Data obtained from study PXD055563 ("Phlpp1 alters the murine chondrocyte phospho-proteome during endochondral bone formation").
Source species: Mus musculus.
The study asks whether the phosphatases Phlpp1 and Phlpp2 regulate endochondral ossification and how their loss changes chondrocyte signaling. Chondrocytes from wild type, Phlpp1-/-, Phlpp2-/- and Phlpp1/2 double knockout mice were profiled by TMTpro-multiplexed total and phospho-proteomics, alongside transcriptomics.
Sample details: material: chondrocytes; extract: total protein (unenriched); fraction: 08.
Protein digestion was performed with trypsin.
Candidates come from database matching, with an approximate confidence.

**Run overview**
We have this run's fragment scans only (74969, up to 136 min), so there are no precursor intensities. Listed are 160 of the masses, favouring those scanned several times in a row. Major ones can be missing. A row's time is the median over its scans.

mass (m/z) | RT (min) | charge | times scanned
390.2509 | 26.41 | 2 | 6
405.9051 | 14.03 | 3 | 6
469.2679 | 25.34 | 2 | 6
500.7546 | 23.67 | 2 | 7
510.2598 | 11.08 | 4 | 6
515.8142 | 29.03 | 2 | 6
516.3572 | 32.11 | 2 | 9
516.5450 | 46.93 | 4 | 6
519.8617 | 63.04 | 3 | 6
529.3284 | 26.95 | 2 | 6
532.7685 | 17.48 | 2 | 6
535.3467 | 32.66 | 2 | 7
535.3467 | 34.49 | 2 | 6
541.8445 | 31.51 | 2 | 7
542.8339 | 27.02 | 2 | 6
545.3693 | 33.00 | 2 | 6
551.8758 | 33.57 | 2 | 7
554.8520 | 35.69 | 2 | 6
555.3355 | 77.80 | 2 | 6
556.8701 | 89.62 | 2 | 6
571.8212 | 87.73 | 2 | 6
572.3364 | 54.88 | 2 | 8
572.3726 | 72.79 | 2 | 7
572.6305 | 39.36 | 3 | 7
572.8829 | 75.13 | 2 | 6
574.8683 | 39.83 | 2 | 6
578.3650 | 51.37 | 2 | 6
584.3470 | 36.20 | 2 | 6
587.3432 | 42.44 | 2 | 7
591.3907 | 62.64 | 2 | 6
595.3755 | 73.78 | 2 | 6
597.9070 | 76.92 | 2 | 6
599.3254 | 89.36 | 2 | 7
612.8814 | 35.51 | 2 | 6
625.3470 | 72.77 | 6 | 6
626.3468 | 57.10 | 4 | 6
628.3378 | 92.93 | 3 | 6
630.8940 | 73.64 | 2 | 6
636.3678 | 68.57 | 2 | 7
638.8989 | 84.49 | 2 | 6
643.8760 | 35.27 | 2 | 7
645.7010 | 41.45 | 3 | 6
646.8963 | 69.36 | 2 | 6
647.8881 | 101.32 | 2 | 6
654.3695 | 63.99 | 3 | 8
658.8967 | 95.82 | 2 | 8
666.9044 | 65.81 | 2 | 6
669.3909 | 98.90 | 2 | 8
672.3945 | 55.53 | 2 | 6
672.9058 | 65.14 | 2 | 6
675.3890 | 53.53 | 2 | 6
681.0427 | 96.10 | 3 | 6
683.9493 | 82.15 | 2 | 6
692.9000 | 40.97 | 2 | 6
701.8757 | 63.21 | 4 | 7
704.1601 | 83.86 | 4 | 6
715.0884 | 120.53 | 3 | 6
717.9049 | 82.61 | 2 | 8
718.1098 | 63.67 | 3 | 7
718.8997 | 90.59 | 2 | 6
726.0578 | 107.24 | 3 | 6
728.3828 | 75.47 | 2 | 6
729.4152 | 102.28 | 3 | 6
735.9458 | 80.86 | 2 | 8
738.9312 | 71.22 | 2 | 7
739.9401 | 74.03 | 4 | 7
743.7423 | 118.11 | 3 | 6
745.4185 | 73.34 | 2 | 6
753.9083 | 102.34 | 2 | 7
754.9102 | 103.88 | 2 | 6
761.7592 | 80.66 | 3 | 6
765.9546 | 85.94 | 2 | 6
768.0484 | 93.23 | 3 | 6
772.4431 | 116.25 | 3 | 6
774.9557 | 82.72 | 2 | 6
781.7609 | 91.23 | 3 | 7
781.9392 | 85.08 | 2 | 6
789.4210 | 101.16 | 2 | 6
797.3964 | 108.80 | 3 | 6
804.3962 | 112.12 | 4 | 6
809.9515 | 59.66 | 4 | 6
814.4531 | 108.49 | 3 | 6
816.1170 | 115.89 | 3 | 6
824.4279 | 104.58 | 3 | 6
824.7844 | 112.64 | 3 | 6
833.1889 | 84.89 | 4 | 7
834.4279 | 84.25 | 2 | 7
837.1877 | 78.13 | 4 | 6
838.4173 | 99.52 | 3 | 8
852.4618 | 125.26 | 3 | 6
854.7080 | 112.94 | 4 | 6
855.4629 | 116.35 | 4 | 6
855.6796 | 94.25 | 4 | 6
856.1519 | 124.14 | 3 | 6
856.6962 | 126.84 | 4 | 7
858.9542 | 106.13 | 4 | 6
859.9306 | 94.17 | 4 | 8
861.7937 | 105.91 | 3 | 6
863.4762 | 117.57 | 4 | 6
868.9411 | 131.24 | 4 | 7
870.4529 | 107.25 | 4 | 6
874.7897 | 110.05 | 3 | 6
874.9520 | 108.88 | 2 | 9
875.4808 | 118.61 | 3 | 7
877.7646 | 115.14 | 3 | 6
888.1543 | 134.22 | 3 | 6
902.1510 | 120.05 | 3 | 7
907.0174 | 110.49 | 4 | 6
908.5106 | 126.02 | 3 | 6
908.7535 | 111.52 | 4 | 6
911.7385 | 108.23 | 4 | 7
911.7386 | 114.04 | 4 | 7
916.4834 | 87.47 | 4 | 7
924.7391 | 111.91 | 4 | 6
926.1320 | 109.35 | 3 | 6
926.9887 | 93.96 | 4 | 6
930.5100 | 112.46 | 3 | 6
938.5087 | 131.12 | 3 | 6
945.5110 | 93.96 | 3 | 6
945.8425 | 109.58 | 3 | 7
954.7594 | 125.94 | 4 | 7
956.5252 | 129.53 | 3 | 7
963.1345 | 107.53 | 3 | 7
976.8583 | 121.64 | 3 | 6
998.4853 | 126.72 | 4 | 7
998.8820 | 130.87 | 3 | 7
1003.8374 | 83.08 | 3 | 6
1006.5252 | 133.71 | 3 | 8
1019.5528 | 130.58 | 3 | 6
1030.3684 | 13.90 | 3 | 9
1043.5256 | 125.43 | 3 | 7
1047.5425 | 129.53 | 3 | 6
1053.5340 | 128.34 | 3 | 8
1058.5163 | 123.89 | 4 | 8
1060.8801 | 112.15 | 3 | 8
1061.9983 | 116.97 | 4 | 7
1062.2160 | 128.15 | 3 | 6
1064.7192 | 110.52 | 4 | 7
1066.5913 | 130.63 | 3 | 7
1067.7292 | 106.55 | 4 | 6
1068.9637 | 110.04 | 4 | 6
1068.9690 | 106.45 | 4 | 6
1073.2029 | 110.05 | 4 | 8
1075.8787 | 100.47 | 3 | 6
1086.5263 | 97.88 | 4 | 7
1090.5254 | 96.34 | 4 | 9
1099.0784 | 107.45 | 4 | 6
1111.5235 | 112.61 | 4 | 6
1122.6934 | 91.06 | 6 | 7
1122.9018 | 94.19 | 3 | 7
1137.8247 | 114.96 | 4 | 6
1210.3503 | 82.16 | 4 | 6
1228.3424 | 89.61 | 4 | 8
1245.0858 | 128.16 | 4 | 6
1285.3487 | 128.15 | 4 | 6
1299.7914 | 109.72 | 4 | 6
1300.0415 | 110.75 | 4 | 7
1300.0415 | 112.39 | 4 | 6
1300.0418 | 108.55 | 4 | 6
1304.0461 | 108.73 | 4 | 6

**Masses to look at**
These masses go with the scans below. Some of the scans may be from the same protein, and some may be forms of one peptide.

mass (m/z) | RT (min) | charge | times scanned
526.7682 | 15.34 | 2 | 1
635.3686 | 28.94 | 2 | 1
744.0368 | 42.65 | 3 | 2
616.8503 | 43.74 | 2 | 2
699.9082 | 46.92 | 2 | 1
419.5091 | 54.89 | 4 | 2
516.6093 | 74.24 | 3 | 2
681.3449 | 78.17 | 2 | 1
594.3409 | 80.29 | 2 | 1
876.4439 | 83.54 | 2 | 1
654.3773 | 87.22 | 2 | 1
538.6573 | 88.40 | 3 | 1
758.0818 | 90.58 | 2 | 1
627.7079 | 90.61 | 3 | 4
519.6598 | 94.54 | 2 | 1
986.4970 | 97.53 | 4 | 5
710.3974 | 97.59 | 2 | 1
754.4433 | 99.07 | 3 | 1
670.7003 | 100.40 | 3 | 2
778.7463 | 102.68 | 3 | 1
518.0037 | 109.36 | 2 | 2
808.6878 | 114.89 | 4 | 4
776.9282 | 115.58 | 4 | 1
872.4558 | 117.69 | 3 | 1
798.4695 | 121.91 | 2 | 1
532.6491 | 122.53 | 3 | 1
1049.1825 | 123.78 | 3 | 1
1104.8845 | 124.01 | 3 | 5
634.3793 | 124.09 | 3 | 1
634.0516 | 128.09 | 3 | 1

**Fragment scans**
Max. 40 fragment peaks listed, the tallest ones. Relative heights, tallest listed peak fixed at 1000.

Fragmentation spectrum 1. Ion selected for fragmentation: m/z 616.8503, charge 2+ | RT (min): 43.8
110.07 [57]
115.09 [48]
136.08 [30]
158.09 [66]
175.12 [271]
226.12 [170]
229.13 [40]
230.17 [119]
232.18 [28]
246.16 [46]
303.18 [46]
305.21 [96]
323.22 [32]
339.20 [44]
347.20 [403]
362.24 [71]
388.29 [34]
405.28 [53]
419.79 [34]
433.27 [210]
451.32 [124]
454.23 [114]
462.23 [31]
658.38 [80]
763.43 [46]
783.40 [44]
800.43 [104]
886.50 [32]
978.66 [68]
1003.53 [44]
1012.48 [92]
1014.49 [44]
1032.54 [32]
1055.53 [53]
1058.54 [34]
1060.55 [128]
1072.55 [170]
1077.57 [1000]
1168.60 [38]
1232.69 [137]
Fragment ions:
* 158.09 = y1-NH3
* 175.12 = y1
* 229.13 = y2-NH3
* 246.16 = y2
* 305.21 = tag ion
* 339.20 = int(PQL)
* 347.20 = y3
* 362.24 = b1
* 405.28 = a2
* 433.27 = b2
* 454.23 = int(PQLD)
* 462.23 = y4
* 658.38 = b4
* 783.40 = y7-NH3
* 800.43 = y7
* 886.50 = b6
* 1232.69 = precursor
Rank 1: [+304.2071]-GAPQLDTAR (high)

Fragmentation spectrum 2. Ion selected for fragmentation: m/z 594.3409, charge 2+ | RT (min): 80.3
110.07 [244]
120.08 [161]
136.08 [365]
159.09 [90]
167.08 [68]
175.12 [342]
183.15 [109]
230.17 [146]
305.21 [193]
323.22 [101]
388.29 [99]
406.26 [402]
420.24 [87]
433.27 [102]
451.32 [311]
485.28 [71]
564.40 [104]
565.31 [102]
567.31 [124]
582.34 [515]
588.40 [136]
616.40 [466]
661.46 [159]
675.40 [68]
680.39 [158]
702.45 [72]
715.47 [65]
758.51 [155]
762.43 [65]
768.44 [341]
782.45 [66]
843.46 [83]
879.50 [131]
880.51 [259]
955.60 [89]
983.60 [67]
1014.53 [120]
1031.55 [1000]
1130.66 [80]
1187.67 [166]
Fragment ions:
* 120.08 = imm F
* 136.08 = imm Y
* 175.12 = y1
* 305.21 = tag ion
* 420.24 = b1
* 567.31 = b2
* 680.39 = b3
* 768.44 = y6
* 843.46 = b4
* 1187.67 = precursor
Rank 1: [+304.2071]-DFIYAVR (medium) / [+304.2071]-DFYLLGR (very low)
Likely interfering peptide: [+304.2071]-TPIVGQPSIPGGPVR [z=3] - y5 485.28, y6 582.34, b3 616.40, b4 715.47, y8 782.45, y9 879.50

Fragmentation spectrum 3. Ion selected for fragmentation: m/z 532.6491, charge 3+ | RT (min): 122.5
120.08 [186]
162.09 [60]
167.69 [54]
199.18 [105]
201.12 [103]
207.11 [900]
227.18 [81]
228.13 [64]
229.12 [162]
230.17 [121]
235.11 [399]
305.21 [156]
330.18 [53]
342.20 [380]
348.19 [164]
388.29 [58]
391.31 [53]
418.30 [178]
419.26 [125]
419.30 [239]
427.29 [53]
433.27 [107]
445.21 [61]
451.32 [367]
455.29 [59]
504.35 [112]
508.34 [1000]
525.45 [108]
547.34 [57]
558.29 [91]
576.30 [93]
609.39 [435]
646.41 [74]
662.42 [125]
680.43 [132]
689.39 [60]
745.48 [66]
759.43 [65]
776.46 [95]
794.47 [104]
Fragment ions:
* 120.08 = imm F
* 199.18 = int(LL-CO)
* 201.12 = int(LD-CO)
* 207.11 = a2
* 227.18 = int(LL)
* 228.13 = int(LN)
* 229.12 = int(LD)
* 235.11 = b2
* 305.21 = tag ion
* 330.18 = b3-H2O
* 342.20 = int(LLD)
* 348.19 = b3
* 451.32 = y1
* 455.29 = int(LLDL)
* 508.34 = y2
* 558.29 = b5-H2O
* 576.30 = b5
* 609.39 = y3
* 662.42 = y4-H2O
* 680.43 = y4
* 689.39 = b6
* 776.46 = y5-H2O
* 794.47 = y5
Rank 1: SFLLDLLNATGK[+304.2071] (high)

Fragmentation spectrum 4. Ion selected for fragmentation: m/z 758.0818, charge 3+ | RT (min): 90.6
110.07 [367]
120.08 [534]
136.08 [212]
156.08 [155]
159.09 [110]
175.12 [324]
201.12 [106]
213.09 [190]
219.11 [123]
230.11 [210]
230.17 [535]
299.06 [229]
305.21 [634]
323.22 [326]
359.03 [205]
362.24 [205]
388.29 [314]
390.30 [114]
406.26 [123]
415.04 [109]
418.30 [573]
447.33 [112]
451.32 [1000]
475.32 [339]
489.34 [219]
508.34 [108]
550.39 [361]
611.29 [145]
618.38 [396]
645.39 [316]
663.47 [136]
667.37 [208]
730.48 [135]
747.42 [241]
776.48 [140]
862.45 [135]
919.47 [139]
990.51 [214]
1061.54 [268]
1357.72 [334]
Fragment ions:
* 120.08 = imm F
* 219.11 = int(AF)
* 305.21 = tag ion
* 390.30 = a1
* 418.30 = b1
* 451.32 = y1
* 489.34 = b2
* 550.39 = y2
* 618.38 = b3
* 663.47 = y3
* 747.42 = b4
* 862.45 = b5
* 919.47 = b6
* 990.51 = b7
* 1061.54 = b8
Rank 1: [+304.2071]-IAEEN[+0.9840]GAAFAGGTDLVK[+304.2071] (high)

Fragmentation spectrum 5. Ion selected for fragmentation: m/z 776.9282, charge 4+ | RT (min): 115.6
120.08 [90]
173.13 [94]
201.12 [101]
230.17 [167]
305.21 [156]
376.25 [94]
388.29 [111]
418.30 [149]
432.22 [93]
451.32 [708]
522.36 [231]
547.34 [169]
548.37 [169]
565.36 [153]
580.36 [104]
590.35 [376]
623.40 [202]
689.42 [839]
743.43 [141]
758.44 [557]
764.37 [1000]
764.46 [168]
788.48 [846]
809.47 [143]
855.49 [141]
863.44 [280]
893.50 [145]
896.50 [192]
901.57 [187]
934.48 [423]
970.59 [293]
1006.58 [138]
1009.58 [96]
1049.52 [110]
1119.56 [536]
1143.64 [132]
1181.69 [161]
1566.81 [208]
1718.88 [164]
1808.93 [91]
Fragment ions:
* 173.13 = int(LS-CO)
* 201.12 = int(LS)
* 305.21 = tag ion
* 418.30 = b1
* 451.32 = y1
* 565.36 = y2
* 590.35 = b3
* 689.42 = b4
* 764.46 = y4
* 788.48 = b5
* 893.50 = y5
* 901.57 = b6
* 970.59 = b7-H2O
* 1006.58 = y6
* 1143.64 = y7
* 1718.88 = y13
Rank 1: [+304.2071]-IGDVVLSIDGISAQGMTHLEAQNK[+304.2071] (high)
Likely interfering peptide: [+304.2071]-AEGSDVANAVLDGADC[+57.0215]IMLSGETAK[+304.2071] [z=4] - y2 522.36, y3 623.40, b5 764.37, y5 809.47, b6 863.44, y6 896.50, b7 934.48, y7 1009.58, b9 1119.56

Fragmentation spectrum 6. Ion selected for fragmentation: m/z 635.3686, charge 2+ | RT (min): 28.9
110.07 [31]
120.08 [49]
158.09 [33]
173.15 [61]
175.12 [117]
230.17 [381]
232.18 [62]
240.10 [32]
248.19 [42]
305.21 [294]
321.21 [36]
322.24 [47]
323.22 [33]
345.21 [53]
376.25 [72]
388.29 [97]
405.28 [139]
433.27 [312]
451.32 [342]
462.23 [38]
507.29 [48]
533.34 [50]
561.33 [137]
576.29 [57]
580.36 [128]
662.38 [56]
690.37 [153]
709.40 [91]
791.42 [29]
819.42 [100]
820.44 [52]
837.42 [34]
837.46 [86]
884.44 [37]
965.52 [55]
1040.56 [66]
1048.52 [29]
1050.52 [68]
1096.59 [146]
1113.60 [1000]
Fragment ions: no assignments
Rank 1: no peptide assigned

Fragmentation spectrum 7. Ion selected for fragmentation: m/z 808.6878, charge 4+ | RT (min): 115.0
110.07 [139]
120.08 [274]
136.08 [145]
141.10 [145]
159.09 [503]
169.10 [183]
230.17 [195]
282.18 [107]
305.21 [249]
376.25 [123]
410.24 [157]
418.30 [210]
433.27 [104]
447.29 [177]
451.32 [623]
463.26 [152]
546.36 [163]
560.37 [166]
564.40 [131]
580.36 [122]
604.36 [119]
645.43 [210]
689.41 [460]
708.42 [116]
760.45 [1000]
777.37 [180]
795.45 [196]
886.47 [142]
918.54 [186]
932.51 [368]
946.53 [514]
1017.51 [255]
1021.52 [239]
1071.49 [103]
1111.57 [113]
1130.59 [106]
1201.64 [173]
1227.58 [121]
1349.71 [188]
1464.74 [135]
Fragment ions:
* 110.07 = imm H
* 120.08 = imm F
* 141.10 = int(PA-CO)
* 159.09 = imm W
* 169.10 = int(PA)
* 282.18 = int(PAL)
* 305.21 = tag ion
* 376.25 = b1
* 410.24 = int(PALQ)
* 447.29 = b2
* 451.32 = y1
* 560.37 = b3
* 580.36 = y2
* 689.41 = b4
* 708.42 = y3
* 760.45 = b5
* 795.45 = y4
* 918.54 = a6
* 932.51 = y5
* 946.53 = b6
* 1349.71 = y10
* 1464.74 = y11
Rank 1: [+304.2071]-AALEAWPALQIAVEN[+0.9840]GFGGVHSQEK[+304.2071] (fairly high)

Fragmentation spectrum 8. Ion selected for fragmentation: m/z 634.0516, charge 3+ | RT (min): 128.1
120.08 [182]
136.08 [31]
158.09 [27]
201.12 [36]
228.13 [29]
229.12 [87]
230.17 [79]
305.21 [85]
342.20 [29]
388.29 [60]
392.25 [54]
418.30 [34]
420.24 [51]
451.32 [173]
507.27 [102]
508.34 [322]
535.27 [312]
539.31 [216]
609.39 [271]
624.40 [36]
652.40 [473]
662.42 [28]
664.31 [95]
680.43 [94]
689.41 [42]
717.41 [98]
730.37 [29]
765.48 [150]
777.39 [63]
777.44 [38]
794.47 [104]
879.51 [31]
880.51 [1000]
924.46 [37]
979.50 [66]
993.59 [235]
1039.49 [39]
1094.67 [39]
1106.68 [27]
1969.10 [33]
Against scan 3, this peptide measures about 304.21 Da heavier. Recurring here: that scan's y1, y2, y3, y4 and y5. Moved by the same mass: scan 3's b2 to 539.31, b3 to 652.40, b5 to 880.51, b6 to 993.59.
Fragment ions:
* 120.08 = imm F
* 201.12 = int(LD-CO)
* 228.13 = int(LN)
* 229.12 = int(LD)
* 305.21 = tag ion
* 342.20 = int(LLD)
* 392.25 = b1
* 451.32 = y1
* 508.34 = y2
* 539.31 = b2
* 609.39 = y3
* 624.40 = a3
* 652.40 = b3
* 662.42 = y4-H2O
* 680.43 = y4
* 765.48 = b4
* 777.44 = y5-NH3
* 794.47 = y5
* 880.51 = b5
* 993.59 = b6
* 1106.68 = b7
Rank 1: [+304.2071]-SFLLDLLNATGK[+304.2071] (high)
Likely interfering peptide: [+304.2071]-DSPLFDFIESC[+57.0215]LR [z=3] - b2 507.27, y4 535.27, y5 664.31, b4 717.41, y6 777.39, y7 924.46, b6 979.50, y8 1039.49

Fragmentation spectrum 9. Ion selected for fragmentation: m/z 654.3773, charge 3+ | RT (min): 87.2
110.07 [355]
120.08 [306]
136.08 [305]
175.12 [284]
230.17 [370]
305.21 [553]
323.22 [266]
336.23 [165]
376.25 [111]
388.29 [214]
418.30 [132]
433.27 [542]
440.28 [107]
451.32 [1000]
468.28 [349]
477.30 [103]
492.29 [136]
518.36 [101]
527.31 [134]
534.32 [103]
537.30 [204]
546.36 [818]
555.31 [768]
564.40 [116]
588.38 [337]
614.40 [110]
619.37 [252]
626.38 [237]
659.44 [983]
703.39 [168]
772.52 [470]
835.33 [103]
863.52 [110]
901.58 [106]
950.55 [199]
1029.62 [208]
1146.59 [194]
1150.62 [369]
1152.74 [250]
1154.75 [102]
Fragment ions: no assignments
Rank 1: unidentified

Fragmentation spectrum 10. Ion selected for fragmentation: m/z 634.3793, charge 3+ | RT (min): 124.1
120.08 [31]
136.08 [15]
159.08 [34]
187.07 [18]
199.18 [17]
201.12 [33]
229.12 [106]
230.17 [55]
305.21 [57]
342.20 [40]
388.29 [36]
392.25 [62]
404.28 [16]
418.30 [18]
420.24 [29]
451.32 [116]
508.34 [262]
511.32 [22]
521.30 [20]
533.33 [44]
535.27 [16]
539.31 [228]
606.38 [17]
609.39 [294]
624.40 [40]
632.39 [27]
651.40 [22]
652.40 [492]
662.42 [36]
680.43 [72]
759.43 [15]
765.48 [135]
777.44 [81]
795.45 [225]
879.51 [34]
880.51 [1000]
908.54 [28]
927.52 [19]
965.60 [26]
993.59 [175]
Against scan 8, the neutral mass is about 0.98 Da heavier. The peaks in common include that scan's b3, b4, b5, b6, y1, y2, y3 and y4. Shifted by that mass: that scan's y5 to 795.45.
Fragment ions:
* 120.08 = imm F
* 159.08 = int(TG)
* 187.07 = int(N[+0.9840]A)
* 201.12 = int(LD-CO)
* 229.12 = int(LD)
* 305.21 = tag ion
* 342.20 = int(LLD)
* 392.25 = b1
* 451.32 = y1
* 508.34 = y2
* 521.30 = b2-H2O
* 539.31 = b2
* 609.39 = y3
* 624.40 = a3
* 652.40 = b3
* 662.42 = y4-H2O
* 680.43 = y4
* 765.48 = b4
* 777.44 = y5-H2O
* 795.45 = y5
* 880.51 = b5
* 908.54 = y6
* 965.60 = a6
* 993.59 = b6
Rank 1: [+304.2071]-SFLLDLLN[+0.9840]ATGK[+304.2071] (high)

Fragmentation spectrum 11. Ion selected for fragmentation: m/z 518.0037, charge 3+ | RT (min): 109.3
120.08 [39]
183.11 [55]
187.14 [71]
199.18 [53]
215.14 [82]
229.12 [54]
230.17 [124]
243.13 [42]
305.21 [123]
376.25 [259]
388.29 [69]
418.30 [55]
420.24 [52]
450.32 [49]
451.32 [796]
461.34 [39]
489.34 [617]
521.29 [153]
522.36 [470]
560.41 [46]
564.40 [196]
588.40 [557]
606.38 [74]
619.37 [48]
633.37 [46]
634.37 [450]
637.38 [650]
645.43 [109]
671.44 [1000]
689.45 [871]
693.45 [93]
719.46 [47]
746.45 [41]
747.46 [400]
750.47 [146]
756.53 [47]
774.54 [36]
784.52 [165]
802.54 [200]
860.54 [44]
Fragment ions:
* 187.14 = int(TL-CO)
* 215.14 = int(TL)
* 229.12 = int(LD)
* 305.21 = tag ion
* 376.25 = b1
* 451.32 = y1
* 461.34 = a2
* 489.34 = b2
* 522.36 = y2
* 560.41 = a3
* 588.40 = b3
* 619.37 = y3-H2O
* 637.38 = y3
* 671.44 = b4-H2O
* 689.45 = b4
* 750.47 = y4
* 774.54 = a5
* 784.52 = b5-H2O
* 802.54 = b5
Rank 1: [+304.2071]-ALVTLLDAK[+304.2071] (high)

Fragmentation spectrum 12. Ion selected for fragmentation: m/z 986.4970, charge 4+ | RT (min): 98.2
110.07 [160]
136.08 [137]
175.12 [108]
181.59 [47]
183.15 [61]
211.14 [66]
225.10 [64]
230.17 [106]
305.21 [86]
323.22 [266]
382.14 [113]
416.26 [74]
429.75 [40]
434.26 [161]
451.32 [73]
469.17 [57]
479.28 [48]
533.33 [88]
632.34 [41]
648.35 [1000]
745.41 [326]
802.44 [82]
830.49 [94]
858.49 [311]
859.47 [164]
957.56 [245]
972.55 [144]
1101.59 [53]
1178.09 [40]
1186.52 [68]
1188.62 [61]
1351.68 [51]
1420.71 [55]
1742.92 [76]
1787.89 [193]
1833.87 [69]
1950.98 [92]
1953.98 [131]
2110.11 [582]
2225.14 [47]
Fragment ions: no assignments
Rank 1: unassigned

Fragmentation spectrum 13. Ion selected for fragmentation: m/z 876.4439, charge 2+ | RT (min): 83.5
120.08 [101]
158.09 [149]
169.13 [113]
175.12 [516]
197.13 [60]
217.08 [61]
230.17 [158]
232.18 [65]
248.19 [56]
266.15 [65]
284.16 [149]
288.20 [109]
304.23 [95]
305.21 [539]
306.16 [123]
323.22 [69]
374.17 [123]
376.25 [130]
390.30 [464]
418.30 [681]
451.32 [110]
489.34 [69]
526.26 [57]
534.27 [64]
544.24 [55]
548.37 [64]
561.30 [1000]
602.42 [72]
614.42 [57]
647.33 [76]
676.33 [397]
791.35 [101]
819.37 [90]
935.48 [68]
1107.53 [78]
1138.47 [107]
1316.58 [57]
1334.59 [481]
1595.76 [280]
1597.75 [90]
Fragment ions:
* 158.09 = y1-NH3
* 169.13 = int(PV-CO)
* 175.12 = y1
* 197.13 = int(PV)
* 217.08 = int(SE)
* 266.15 = int(PVS-H2O)
* 284.16 = int(PVS)
* 305.21 = tag ion
* 374.17 = y3-NH3
* 390.30 = a1
* 418.30 = b1
* 544.24 = int(PVSME)
* 561.30 = y5
* 614.42 = b3
* 676.33 = y6
* 791.35 = y7
* 1138.47 = y10
* 1316.58 = y12-H2O
* 1334.59 = y12
Rank 1: [+304.2071]-LPVSMEDDGLSER (high)

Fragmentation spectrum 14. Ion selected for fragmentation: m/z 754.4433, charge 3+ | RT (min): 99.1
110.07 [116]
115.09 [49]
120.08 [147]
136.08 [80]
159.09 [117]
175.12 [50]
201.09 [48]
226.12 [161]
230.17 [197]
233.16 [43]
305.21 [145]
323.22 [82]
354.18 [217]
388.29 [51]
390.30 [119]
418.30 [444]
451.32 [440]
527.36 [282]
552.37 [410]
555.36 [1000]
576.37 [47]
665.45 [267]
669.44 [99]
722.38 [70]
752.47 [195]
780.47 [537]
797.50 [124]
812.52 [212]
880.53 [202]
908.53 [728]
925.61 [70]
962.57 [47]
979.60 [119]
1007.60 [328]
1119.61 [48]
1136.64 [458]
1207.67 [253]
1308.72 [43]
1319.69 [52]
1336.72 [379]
Fragment ions:
* 110.07 = imm H
* 120.08 = imm F
* 201.09 = int(EA)
* 226.12 = int(PQ)
* 305.21 = tag ion
* 354.18 = int(PQQ)
* 390.30 = a1
* 418.30 = b1
* 451.32 = y1
* 527.36 = a2
* 552.37 = y2
* 555.36 = b2
* 665.45 = y3
* 752.47 = a4
* 780.47 = b4
* 812.52 = y4
* 880.53 = a5
* 908.53 = b5
* 925.61 = y5
* 979.60 = a6
* 1007.60 = b6
* 1119.61 = b7-NH3
* 1136.64 = b7
* 1207.67 = b8
* 1308.72 = a9
* 1319.69 = b9-NH3
* 1336.72 = b9
Rank 1: [+304.2071]-LHPQQVEAELFLTK[+304.2071] (high)

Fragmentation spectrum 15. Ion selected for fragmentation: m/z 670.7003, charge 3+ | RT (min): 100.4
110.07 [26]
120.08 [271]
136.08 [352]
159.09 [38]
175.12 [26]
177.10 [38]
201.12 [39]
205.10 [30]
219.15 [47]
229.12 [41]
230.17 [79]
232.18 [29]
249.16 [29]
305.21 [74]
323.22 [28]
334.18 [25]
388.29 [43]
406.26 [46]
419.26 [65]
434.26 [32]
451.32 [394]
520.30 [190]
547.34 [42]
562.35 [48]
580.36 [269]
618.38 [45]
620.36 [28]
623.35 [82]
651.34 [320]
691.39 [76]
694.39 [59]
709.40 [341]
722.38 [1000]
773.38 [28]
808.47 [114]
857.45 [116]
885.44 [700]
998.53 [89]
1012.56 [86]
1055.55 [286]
Fragment ions:
* 120.08 = imm F
* 136.08 = imm Y
* 177.10 = int(GF-CO)
* 201.12 = int(VE-CO)
* 205.10 = int(GF)
* 229.12 = int(VE)
* 305.21 = tag ion
* 334.18 = int(YIG)
* 419.26 = b1
* 451.32 = y1
* 520.30 = b2
* 562.35 = y2-H2O
* 580.36 = y2
* 623.35 = a3
* 651.34 = b3
* 691.39 = y3-H2O
* 694.39 = a4
* 709.40 = y3
* 722.38 = b4
* 808.47 = y4
* 857.45 = a5
* 885.44 = b5
* 998.53 = b6
* 1012.56 = y6
* 1055.55 = b7
Rank 1: [+304.2071]-NTMAYIGFVEEK[+304.2071] (high)

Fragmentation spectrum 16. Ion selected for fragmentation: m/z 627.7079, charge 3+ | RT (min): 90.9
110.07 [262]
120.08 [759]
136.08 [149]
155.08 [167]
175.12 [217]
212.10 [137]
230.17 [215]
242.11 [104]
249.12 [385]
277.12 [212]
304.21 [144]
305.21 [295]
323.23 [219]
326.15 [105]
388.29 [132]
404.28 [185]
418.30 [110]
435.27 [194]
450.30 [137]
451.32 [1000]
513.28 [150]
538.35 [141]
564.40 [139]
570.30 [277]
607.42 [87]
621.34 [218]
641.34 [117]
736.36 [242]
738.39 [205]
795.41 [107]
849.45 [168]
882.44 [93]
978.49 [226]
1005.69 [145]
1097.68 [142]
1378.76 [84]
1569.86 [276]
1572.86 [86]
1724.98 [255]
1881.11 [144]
Fragment ions:
* 175.12 = y1
* 304.21 = y2(2+)
* 305.21 = tag ion
* 404.28 = b1
* 607.42 = y2
* 1378.76 = y8
* 1881.11 = precursor
Rank 1: [+304.2071]-VVWVEEIDK[+304.2071]R (low) / [+304.2071]-VVWVEELDK[+304.2071]R (low)

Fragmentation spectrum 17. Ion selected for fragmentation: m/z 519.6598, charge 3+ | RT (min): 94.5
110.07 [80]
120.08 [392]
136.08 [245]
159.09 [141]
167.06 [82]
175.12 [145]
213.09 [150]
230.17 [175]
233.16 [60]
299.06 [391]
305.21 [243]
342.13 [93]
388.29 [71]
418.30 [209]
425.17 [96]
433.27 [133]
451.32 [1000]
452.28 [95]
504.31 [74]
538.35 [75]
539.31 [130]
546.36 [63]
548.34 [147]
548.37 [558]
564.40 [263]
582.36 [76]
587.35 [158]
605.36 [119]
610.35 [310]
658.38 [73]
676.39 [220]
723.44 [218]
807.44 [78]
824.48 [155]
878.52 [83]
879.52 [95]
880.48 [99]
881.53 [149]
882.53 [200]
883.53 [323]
Fragment ions:
* 120.08 = imm F
* 305.21 = tag ion
* 433.27 = b1
* 451.32 = y1
* 504.31 = b2
* 564.40 = y2
* 587.35 = b3-H2O
* 605.36 = b3
* 658.38 = b4-H2O
* 676.39 = b4
* 880.48 = b6
Rank 1: [+304.2071]-QATAFGLLK[+304.2071] (high)

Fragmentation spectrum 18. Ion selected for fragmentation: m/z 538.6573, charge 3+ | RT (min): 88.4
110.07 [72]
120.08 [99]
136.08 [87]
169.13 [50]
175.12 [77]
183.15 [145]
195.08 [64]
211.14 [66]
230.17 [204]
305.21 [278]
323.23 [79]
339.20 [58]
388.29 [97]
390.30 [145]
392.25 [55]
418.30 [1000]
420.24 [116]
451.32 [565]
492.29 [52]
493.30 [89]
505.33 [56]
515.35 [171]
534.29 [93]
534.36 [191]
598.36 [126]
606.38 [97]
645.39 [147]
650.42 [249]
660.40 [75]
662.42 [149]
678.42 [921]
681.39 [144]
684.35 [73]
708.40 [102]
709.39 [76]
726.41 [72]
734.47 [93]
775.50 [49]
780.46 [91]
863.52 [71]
Fragment ions:
* 136.08 = imm Y
* 183.15 = int(PL-CO)
* 211.14 = int(PL)
* 305.21 = tag ion
* 339.20 = int(PLQ)
* 390.30 = a1
* 418.30 = b1
* 451.32 = y1
* 515.35 = b2
* 534.36 = y2-CH4SO
* 598.36 = y2
* 650.42 = a3
* 660.40 = b3-H2O
* 662.42 = y3-CH4SO
* 678.42 = b3
* 708.40 = y3-H2O
* 709.39 = y3-NH3
* 726.41 = y3
* 775.50 = y4-CH4SO
Rank 1: [+304.2071]-LPYPLQM[+15.9949]K[+304.2071] (high)

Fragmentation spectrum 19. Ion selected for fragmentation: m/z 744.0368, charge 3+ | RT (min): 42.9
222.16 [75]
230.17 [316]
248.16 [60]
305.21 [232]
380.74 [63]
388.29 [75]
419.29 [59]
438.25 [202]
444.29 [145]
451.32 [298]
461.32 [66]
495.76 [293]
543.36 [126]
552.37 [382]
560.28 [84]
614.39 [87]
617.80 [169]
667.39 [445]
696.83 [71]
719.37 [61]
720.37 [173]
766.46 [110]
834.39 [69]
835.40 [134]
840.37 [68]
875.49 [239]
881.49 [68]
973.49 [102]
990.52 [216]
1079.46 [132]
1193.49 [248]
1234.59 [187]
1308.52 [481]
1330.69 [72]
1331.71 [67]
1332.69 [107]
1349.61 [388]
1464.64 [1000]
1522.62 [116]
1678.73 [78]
Fragment ions:
* 305.21 = tag ion
* 380.74 = b4(2+)
* 438.25 = b5(2+)
* 451.32 = y1
* 461.32 = b1
* 495.76 = b6(2+)
* 543.36 = b2-NH3
* 552.37 = y2
* 560.28 = b7(2+)
* 614.39 = b3-NH3
* 617.80 = b8(2+)
* 667.39 = y3
* 766.46 = y4
* 875.49 = b5
* 881.49 = y5
* 973.49 = b6-NH3
* 990.52 = b6
* 1234.59 = b8
* 1349.61 = b9
* 1464.64 = b10
* 1678.73 = b12
Rank 1: [+304.2071]-RVAEDDEDDDVDTK[+304.2071] (high)

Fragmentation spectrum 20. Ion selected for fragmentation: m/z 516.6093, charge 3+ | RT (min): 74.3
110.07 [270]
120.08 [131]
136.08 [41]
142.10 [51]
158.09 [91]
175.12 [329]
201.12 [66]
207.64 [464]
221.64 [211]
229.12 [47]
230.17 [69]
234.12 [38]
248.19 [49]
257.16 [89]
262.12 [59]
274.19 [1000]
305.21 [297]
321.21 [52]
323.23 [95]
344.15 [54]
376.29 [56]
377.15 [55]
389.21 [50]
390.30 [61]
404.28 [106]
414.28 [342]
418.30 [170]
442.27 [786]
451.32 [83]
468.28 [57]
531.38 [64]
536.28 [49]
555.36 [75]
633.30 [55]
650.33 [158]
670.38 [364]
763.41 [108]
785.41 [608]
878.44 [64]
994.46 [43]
Fragment ions:
* 110.07 = imm H
* 120.08 = imm F
* 158.09 = y1-NH3
* 175.12 = y1
* 201.12 = int(LD-CO)
* 221.64 = b1(2+)
* 229.12 = int(LD)
* 234.12 = int(NF-CO)
* 257.16 = y2-NH3
* 262.12 = int(NF)
* 274.19 = y2
* 305.21 = tag ion
* 344.15 = int(LDD)
* 377.15 = int(NFD)
* 389.21 = y3
* 414.28 = a1
* 442.27 = b1
* 536.28 = y4
* 555.36 = b2
* 633.30 = y5-NH3
* 650.33 = y5
* 670.38 = b3
* 763.41 = y6
* 785.41 = b4
* 878.44 = y7
Rank 1: [+304.2071]-HLDDINFDVR (high)

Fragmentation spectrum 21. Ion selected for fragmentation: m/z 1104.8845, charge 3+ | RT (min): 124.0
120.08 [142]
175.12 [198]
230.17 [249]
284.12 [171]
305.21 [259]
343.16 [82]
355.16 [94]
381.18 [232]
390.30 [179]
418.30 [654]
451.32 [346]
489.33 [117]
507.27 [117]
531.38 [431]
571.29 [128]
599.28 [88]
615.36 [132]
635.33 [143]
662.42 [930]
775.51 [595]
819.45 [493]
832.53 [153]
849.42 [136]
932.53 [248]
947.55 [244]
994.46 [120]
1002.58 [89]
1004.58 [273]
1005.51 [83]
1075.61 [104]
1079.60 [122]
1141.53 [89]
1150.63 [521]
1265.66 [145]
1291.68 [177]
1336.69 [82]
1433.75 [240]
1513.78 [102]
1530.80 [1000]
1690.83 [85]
Fragment ions:
* 120.08 = imm F
* 175.12 = y1
* 284.12 = int(PAD)
* 305.21 = tag ion
* 343.16 = int(IGDG)
* 355.16 = int(PADA)
* 381.18 = int(PPAD)
* 390.30 = a1
* 418.30 = b1
* 531.38 = b2
* 599.28 = int(PPADAF)
* 615.36 = y6
* 662.42 = b3
* 775.51 = b4
* 819.45 = y8
* 832.53 = b5
* 932.53 = y9
* 947.55 = b6
* 1004.58 = b7
* 1075.61 = b8
* 1079.60 = y10
* 1150.63 = y11
* 1265.66 = y12
* 1291.68 = b10
* 1336.69 = y13
* 1433.75 = y14
* 1513.78 = y15-NH3
* 1530.80 = y15
* 1690.83 = y16
Rank 1: [+304.2071]-IIMIGDGATDMEAC[+57.0215]PPADAFIGFGGNVIR (high)

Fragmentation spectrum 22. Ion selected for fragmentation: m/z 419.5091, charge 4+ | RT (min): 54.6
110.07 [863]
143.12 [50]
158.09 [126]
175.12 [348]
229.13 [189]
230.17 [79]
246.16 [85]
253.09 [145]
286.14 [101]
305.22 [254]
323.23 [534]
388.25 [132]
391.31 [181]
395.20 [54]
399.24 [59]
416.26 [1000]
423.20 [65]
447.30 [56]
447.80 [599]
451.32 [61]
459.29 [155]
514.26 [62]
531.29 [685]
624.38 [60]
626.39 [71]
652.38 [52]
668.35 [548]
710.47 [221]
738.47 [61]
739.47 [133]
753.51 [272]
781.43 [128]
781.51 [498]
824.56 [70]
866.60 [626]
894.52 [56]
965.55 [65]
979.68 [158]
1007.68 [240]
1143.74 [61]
Fragment ions: no assignments
Rank 1: no reliable match

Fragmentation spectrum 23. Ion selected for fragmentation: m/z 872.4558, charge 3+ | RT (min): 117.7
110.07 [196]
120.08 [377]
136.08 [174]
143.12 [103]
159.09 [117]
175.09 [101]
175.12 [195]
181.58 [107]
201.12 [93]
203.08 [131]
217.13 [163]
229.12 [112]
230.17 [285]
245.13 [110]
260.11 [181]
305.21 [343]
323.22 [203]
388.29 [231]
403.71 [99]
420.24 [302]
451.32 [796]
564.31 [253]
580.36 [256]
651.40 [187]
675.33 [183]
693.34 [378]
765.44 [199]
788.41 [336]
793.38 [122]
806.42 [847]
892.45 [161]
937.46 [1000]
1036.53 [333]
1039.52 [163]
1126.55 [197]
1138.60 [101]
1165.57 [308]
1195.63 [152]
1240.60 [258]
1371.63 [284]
Fragment ions:
* 120.08 = imm F
* 201.12 = int(SI)
* 217.13 = int(PF-CO)
* 229.12 = int(VE)
* 245.13 = int(PF)
* 305.21 = tag ion
* 420.24 = b1
* 451.32 = y1
* 580.36 = y2
* 651.40 = y3
* 675.33 = b4-H2O
* 693.34 = b4
* 765.44 = y4
* 788.41 = b5-H2O
* 806.42 = b5
* 937.46 = b6
* 1036.53 = b7
* 1138.60 = y7
* 1165.57 = b8
* 1195.63 = y8
Rank 1: [+304.2071]-N[+0.9840]GESIMVELAAGPFENAEK[+304.2071] (high)

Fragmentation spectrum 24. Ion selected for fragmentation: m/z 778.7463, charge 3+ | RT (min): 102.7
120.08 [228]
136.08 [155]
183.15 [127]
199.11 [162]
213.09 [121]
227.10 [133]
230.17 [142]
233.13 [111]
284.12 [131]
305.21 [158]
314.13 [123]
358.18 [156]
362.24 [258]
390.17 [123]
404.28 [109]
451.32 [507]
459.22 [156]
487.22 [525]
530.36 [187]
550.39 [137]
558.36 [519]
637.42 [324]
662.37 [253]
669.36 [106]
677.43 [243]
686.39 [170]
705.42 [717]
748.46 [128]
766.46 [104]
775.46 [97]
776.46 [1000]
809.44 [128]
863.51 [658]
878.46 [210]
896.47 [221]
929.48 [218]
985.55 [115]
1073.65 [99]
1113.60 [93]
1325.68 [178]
Fragment ions:
* 120.08 = imm F
* 284.12 = int(PDA)
* 305.21 = tag ion
* 404.28 = b1
* 662.37 = b3
* 669.36 = y6-NH3
* 686.39 = y6
* 809.44 = b4
* 878.46 = b5-H2O
* 896.47 = b5
* 929.48 = y8
* 1113.60 = y10
* 1325.68 = y12
Rank 1: [+304.2071]-VEEFSLPDALNEGQVQVR (fairly high)
Likely interfering peptide: [+304.2071]-GPVFAPPYEPLPESVK[+304.2071] [z=3] - y1 451.32, y2 550.39, b3 558.36, y3 637.42, b4 705.42, y4 766.46, b5 776.46, y5 863.51, y7 1073.65

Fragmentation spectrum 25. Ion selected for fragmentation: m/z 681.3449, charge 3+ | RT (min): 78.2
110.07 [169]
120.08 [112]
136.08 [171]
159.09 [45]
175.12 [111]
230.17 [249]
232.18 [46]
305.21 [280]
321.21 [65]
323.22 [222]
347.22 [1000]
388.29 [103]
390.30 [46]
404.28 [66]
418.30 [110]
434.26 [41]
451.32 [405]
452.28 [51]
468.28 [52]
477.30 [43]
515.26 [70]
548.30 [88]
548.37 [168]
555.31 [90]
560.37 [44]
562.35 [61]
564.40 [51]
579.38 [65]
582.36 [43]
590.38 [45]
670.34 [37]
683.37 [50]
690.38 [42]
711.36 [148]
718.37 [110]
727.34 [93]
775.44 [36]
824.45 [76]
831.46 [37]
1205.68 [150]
Fragment ions:
* 136.08 = imm Y
* 175.12 = y1
* 305.21 = tag ion
* 468.28 = b1
* 515.26 = y4
* 555.31 = b2
* 690.38 = a3
* 718.37 = b3
* 727.34 = y6
* 831.46 = b4
Rank 1: [+304.2071]-YSYLQQDLPDNPER (high)

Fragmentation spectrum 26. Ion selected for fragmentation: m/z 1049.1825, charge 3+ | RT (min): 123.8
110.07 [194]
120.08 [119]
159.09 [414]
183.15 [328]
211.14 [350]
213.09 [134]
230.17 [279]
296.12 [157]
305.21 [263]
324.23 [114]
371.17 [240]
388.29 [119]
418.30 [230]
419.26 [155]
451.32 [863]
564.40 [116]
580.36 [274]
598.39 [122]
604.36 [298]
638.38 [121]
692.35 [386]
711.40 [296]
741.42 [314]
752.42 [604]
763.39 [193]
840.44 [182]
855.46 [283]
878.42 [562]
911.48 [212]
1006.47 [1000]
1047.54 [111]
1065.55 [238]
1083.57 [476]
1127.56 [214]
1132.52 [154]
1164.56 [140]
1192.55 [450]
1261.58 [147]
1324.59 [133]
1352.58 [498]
Fragment ions:
* 159.09 = imm W
* 183.15 = int(PL-CO)
* 211.14 = int(PL)
* 305.21 = tag ion
* 324.23 = int(PLL)
* 371.17 = int(C[+57.0215]PL)
* 419.26 = b1
* 451.32 = y1
* 580.36 = y2
* 692.35 = b4
* 711.40 = y3
* 763.39 = b5
* 840.44 = y4
* 878.42 = b6
* 911.48 = y5
* 1006.47 = b7
* 1127.56 = y7
* 1164.56 = a8
* 1192.55 = b8
* 1324.59 = a9
* 1352.58 = b9
Rank 1: [+304.2071]-NTGDADQWC[+57.0215]PLLETLTDAEMEK[+304.2071] (high)

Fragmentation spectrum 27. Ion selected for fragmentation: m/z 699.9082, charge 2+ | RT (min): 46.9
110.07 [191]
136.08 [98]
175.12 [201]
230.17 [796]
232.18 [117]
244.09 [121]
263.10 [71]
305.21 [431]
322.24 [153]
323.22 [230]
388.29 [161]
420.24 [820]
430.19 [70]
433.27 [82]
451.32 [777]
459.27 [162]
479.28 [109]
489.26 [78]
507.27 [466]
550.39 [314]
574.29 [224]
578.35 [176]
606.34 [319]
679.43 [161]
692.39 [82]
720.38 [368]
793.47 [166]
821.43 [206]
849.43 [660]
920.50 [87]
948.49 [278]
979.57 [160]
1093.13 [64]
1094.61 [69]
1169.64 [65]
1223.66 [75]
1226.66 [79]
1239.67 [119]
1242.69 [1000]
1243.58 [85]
Fragment ions:
* 244.09 = int(NE)
* 305.21 = tag ion
* 420.24 = b1
* 430.19 = int(SVNE)
* 451.32 = y1
* 479.28 = a2
* 489.26 = b2-H2O
* 507.27 = b2
* 550.39 = y2
* 578.35 = a3
* 606.34 = b3
* 679.43 = y3
* 692.39 = a4
* 720.38 = b4
* 793.47 = y4
* 821.43 = a5
* 849.43 = b5
* 920.50 = a6
* 948.49 = b6
* 979.57 = y6
Rank 1: [+304.2071]-DSVNEVK[+304.2071] (high)

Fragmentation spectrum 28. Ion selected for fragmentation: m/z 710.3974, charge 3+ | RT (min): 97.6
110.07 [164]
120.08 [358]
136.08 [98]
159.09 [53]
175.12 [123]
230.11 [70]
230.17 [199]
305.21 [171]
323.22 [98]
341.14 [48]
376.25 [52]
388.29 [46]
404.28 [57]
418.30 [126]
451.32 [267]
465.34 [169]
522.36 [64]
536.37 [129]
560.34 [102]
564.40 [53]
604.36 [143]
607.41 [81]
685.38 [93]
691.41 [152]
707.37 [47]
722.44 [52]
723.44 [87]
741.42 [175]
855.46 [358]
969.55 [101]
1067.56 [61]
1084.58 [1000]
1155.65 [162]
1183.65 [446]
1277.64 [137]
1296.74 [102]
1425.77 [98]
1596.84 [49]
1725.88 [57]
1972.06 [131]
Fragment ions:
* 136.08 = imm Y
* 159.09 = imm W
* 175.12 = y1
* 305.21 = tag ion
* 685.38 = y5
* 1277.64 = y10
Rank 1: [+304.2071]-K[+304.2071]DAATYWPLNWR (fairly high)

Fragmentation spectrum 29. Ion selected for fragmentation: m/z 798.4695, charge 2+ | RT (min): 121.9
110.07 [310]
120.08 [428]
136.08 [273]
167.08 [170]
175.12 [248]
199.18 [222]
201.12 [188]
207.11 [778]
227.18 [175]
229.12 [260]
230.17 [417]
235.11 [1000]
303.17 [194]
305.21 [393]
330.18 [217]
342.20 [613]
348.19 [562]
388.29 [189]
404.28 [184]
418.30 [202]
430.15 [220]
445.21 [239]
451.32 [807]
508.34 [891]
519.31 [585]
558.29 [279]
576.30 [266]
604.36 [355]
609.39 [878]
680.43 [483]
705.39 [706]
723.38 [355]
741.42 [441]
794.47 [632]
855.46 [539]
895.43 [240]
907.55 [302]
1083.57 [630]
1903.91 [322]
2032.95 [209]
The same neutral mass as scan 3, in a different charge state. Recurring here: scan 3's b2, b3, b5, y1, y2, y3, y4 and y5.
Fragment ions:
* 120.08 = imm F
* 199.18 = int(LL-CO)
* 201.12 = int(LD-CO)
* 207.11 = a2
* 227.18 = int(LL)
* 229.12 = int(LD)
* 235.11 = b2
* 305.21 = tag ion
* 330.18 = b3-H2O
* 342.20 = int(LLD)
* 348.19 = b3
* 451.32 = y1
* 508.34 = y2
* 558.29 = b5-H2O
* 576.30 = b5
* 609.39 = y3
* 680.43 = y4
* 794.47 = y5
* 907.55 = y6
Rank 1: SFLLDLLNATGK[+304.2071] (high)

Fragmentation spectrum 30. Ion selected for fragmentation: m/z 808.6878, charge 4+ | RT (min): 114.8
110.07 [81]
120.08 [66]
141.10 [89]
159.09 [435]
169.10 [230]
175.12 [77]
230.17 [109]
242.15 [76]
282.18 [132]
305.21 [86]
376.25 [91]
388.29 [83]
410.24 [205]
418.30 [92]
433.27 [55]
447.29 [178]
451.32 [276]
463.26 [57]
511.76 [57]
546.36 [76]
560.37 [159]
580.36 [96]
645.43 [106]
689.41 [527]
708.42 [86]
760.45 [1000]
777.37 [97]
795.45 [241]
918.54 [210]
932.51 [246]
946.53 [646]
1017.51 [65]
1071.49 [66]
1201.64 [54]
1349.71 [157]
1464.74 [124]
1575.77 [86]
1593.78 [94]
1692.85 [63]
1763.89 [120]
Same precursor as scan 7 and at about the same time. The peaks in common include scan 7's b6, y1, y2, y3, y4, y5, y10 and y11.
Fragment ions:
* 110.07 = imm H
* 120.08 = imm F
* 141.10 = int(PA-CO)
* 159.09 = imm W
* 169.10 = int(PA)
* 242.15 = int(LQ)
* 282.18 = int(PAL)
* 305.21 = tag ion
* 376.25 = b1
* 410.24 = int(PALQ)
* 447.29 = b2
* 451.32 = y1
* 560.37 = b3
* 580.36 = y2
* 689.41 = b4
* 708.42 = y3
* 760.45 = b5
* 795.45 = y4
* 918.54 = a6
* 932.51 = y5
* 946.53 = b6
* 1349.71 = y10
* 1464.74 = y11
* 1575.77 = y12-H2O
* 1593.78 = y12
* 1692.85 = y13
* 1763.89 = y14
Rank 1: [+304.2071]-AALEAWPALQIAVEN[+0.9840]GFGGVHSQEK[+304.2071] (high)

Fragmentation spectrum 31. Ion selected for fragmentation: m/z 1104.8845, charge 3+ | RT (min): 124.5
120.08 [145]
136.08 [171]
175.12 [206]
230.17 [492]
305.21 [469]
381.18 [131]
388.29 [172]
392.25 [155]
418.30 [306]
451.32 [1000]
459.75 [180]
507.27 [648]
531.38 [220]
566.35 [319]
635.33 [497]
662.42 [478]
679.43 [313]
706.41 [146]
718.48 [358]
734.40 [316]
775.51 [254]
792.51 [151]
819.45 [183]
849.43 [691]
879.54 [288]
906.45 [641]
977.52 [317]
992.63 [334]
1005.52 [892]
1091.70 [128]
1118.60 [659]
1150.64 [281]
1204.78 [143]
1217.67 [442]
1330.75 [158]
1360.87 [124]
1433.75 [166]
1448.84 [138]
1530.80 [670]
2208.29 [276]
The same precursor as scan 21 and at about the same time. Recurring here: scan 21's b2, b3, b4, y1, y8, y11, y14 and y15.
Fragment ions:
* 120.08 = imm F
* 175.12 = y1
* 305.21 = tag ion
* 381.18 = int(PPAD)
* 418.30 = b1
* 531.38 = b2
* 662.42 = b3
* 775.51 = b4
* 819.45 = y8
* 1150.64 = y11
* 1433.75 = y14
* 1530.80 = y15
Rank 1: [+304.2071]-IIMIGDGATDMEAC[+57.0215]PPADAFIGFGGNVIR (fairly high)

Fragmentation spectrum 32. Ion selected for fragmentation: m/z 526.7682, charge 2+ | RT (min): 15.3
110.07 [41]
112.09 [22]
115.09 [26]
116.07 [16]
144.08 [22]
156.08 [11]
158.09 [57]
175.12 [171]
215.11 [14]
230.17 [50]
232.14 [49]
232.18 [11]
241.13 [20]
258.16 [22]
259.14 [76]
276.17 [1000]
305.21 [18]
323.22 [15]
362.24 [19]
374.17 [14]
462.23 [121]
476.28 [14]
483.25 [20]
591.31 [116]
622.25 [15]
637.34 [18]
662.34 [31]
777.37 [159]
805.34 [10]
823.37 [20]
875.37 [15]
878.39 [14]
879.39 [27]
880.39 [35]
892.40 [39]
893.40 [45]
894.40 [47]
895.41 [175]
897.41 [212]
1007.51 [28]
Fragment ions:
* 112.09 = imm R-NH3
* 158.09 = y1-NH3
* 175.12 = y1
* 258.16 = y2-H2O
* 259.14 = y2-NH3
* 276.17 = y2
* 305.21 = tag ion
* 362.24 = b1
* 374.17 = y3-NH3
* 462.23 = y4
* 476.28 = b3
* 591.31 = b4
* 662.34 = b5
* 777.37 = b6
Rank 1: [+304.2071]-GGGDADTR (high)

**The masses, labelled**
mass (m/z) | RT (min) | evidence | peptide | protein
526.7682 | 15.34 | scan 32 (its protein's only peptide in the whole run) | [+304.2071]-GGGDADTR | Pgam5 (rests on one peptide)
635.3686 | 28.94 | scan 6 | unlabelled | -
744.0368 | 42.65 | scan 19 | [+304.2071]-RVAEDDEDDDVDTK[+304.2071] | Ptma
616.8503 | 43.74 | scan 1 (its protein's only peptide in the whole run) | [+304.2071]-GAPQLDTAR | Fbln2 (rests on one peptide)
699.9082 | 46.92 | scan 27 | [+304.2071]-DSVNEVK[+304.2071] | Ubr7
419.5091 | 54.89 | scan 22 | unlabelled | -
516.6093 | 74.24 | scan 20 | [+304.2071]-HLDDINFDVR | Utp20
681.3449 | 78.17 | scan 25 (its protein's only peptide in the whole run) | [+304.2071]-YSYLQQDLPDNPER | Trim27 (rests on one peptide)
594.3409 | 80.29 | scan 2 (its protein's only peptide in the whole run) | [+304.2071]-DFIYAVR (uncertain) | Ppat, if the peptide is right (rests on one peptide)
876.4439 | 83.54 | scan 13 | [+304.2071]-LPVSMEDDGLSER | Utp20
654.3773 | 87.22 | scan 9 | unlabelled | -
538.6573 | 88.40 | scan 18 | [+304.2071]-LPYPLQM[+15.9949]K[+304.2071] | Emc7
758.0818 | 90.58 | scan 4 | [+304.2071]-IAEEN[+0.9840]GAAFAGGTDLVK[+304.2071] | Mrpl1
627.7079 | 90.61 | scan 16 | [+304.2071]-VVWVEEIDK[+304.2071]R (I or L uncertain) | Ddx3x (or a close relative)
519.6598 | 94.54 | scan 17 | [+304.2071]-QATAFGLLK[+304.2071] | Utp20
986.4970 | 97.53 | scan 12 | unlabelled | -
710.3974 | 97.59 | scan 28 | [+304.2071]-K[+304.2071]DAATYWPLNWR | Ubr7
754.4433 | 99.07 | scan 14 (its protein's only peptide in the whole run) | [+304.2071]-LHPQQVEAELFLTK[+304.2071] | Mmp13 (rests on one peptide)
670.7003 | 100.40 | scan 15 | [+304.2071]-NTMAYIGFVEEK[+304.2071] | Pdlim5
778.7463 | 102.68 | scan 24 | [+304.2071]-VEEFSLPDALNEGQVQVR | Ptgr2
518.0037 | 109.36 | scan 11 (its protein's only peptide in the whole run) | [+304.2071]-ALVTLLDAK[+304.2071] | Ppm1f (rests on one peptide)
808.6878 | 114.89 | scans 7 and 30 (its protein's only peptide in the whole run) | [+304.2071]-AALEAWPALQIAVEN[+0.9840]GFGGVHSQEK[+304.2071] | Tsr2 (rests on one peptide)
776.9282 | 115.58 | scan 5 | [+304.2071]-IGDVVLSIDGISAQGMTHLEAQNK[+304.2071] | Pdlim5
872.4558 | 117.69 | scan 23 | [+304.2071]-N[+0.9840]GESIMVELAAGPFENAEK[+304.2071] | Sppl2a
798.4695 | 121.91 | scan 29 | SFLLDLLNATGK[+304.2071] | Ddx3x (or a close relative)
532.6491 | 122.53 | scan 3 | SFLLDLLNATGK[+304.2071] | Ddx3x (or a close relative)
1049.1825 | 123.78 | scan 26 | [+304.2071]-NTGDADQWC[+57.0215]PLLETLTDAEMEK[+304.2071] | Smarcb1
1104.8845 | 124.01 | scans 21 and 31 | [+304.2071]-IIMIGDGATDMEAC[+57.0215]PPADAFIGFGGNVIR | Psph
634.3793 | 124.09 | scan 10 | [+304.2071]-SFLLDLLN[+0.9840]ATGK[+304.2071] | Ddx3x (or a close relative)
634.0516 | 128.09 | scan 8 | [+304.2071]-SFLLDLLNATGK[+304.2071] | Ddx3x (or a close relative)

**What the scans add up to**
- Scans 3, 8, 10, 16 and 29: 2 peptides of ATP-dependent RNA helicase DDX3X (Ddx3x, Q62167). These scans cover residues 419-440 of its 662 residues. Each could also come from a close relative.
- Scans 5 and 15: 2 peptides of PDZ and LIM domain protein 5 (Pdlim5, Q8CI51). These scans cover residues 46-69 and 446-457 of its 591 residues.
- Scans 13, 17 and 20: 3 peptides of Small subunit processome component 20 homolog (Utp20, Q5XG71). These scans cover residues 660-672, 1439-1448 and 2221-2229 of its 2788 residues.
- Scans 27 and 28: 2 peptides of Putative E3 ubiquitin-protein ligase UBR7 (Ubr7, Q8BU04). These scans cover residues 246-252 and 299-310 of its 425 residues.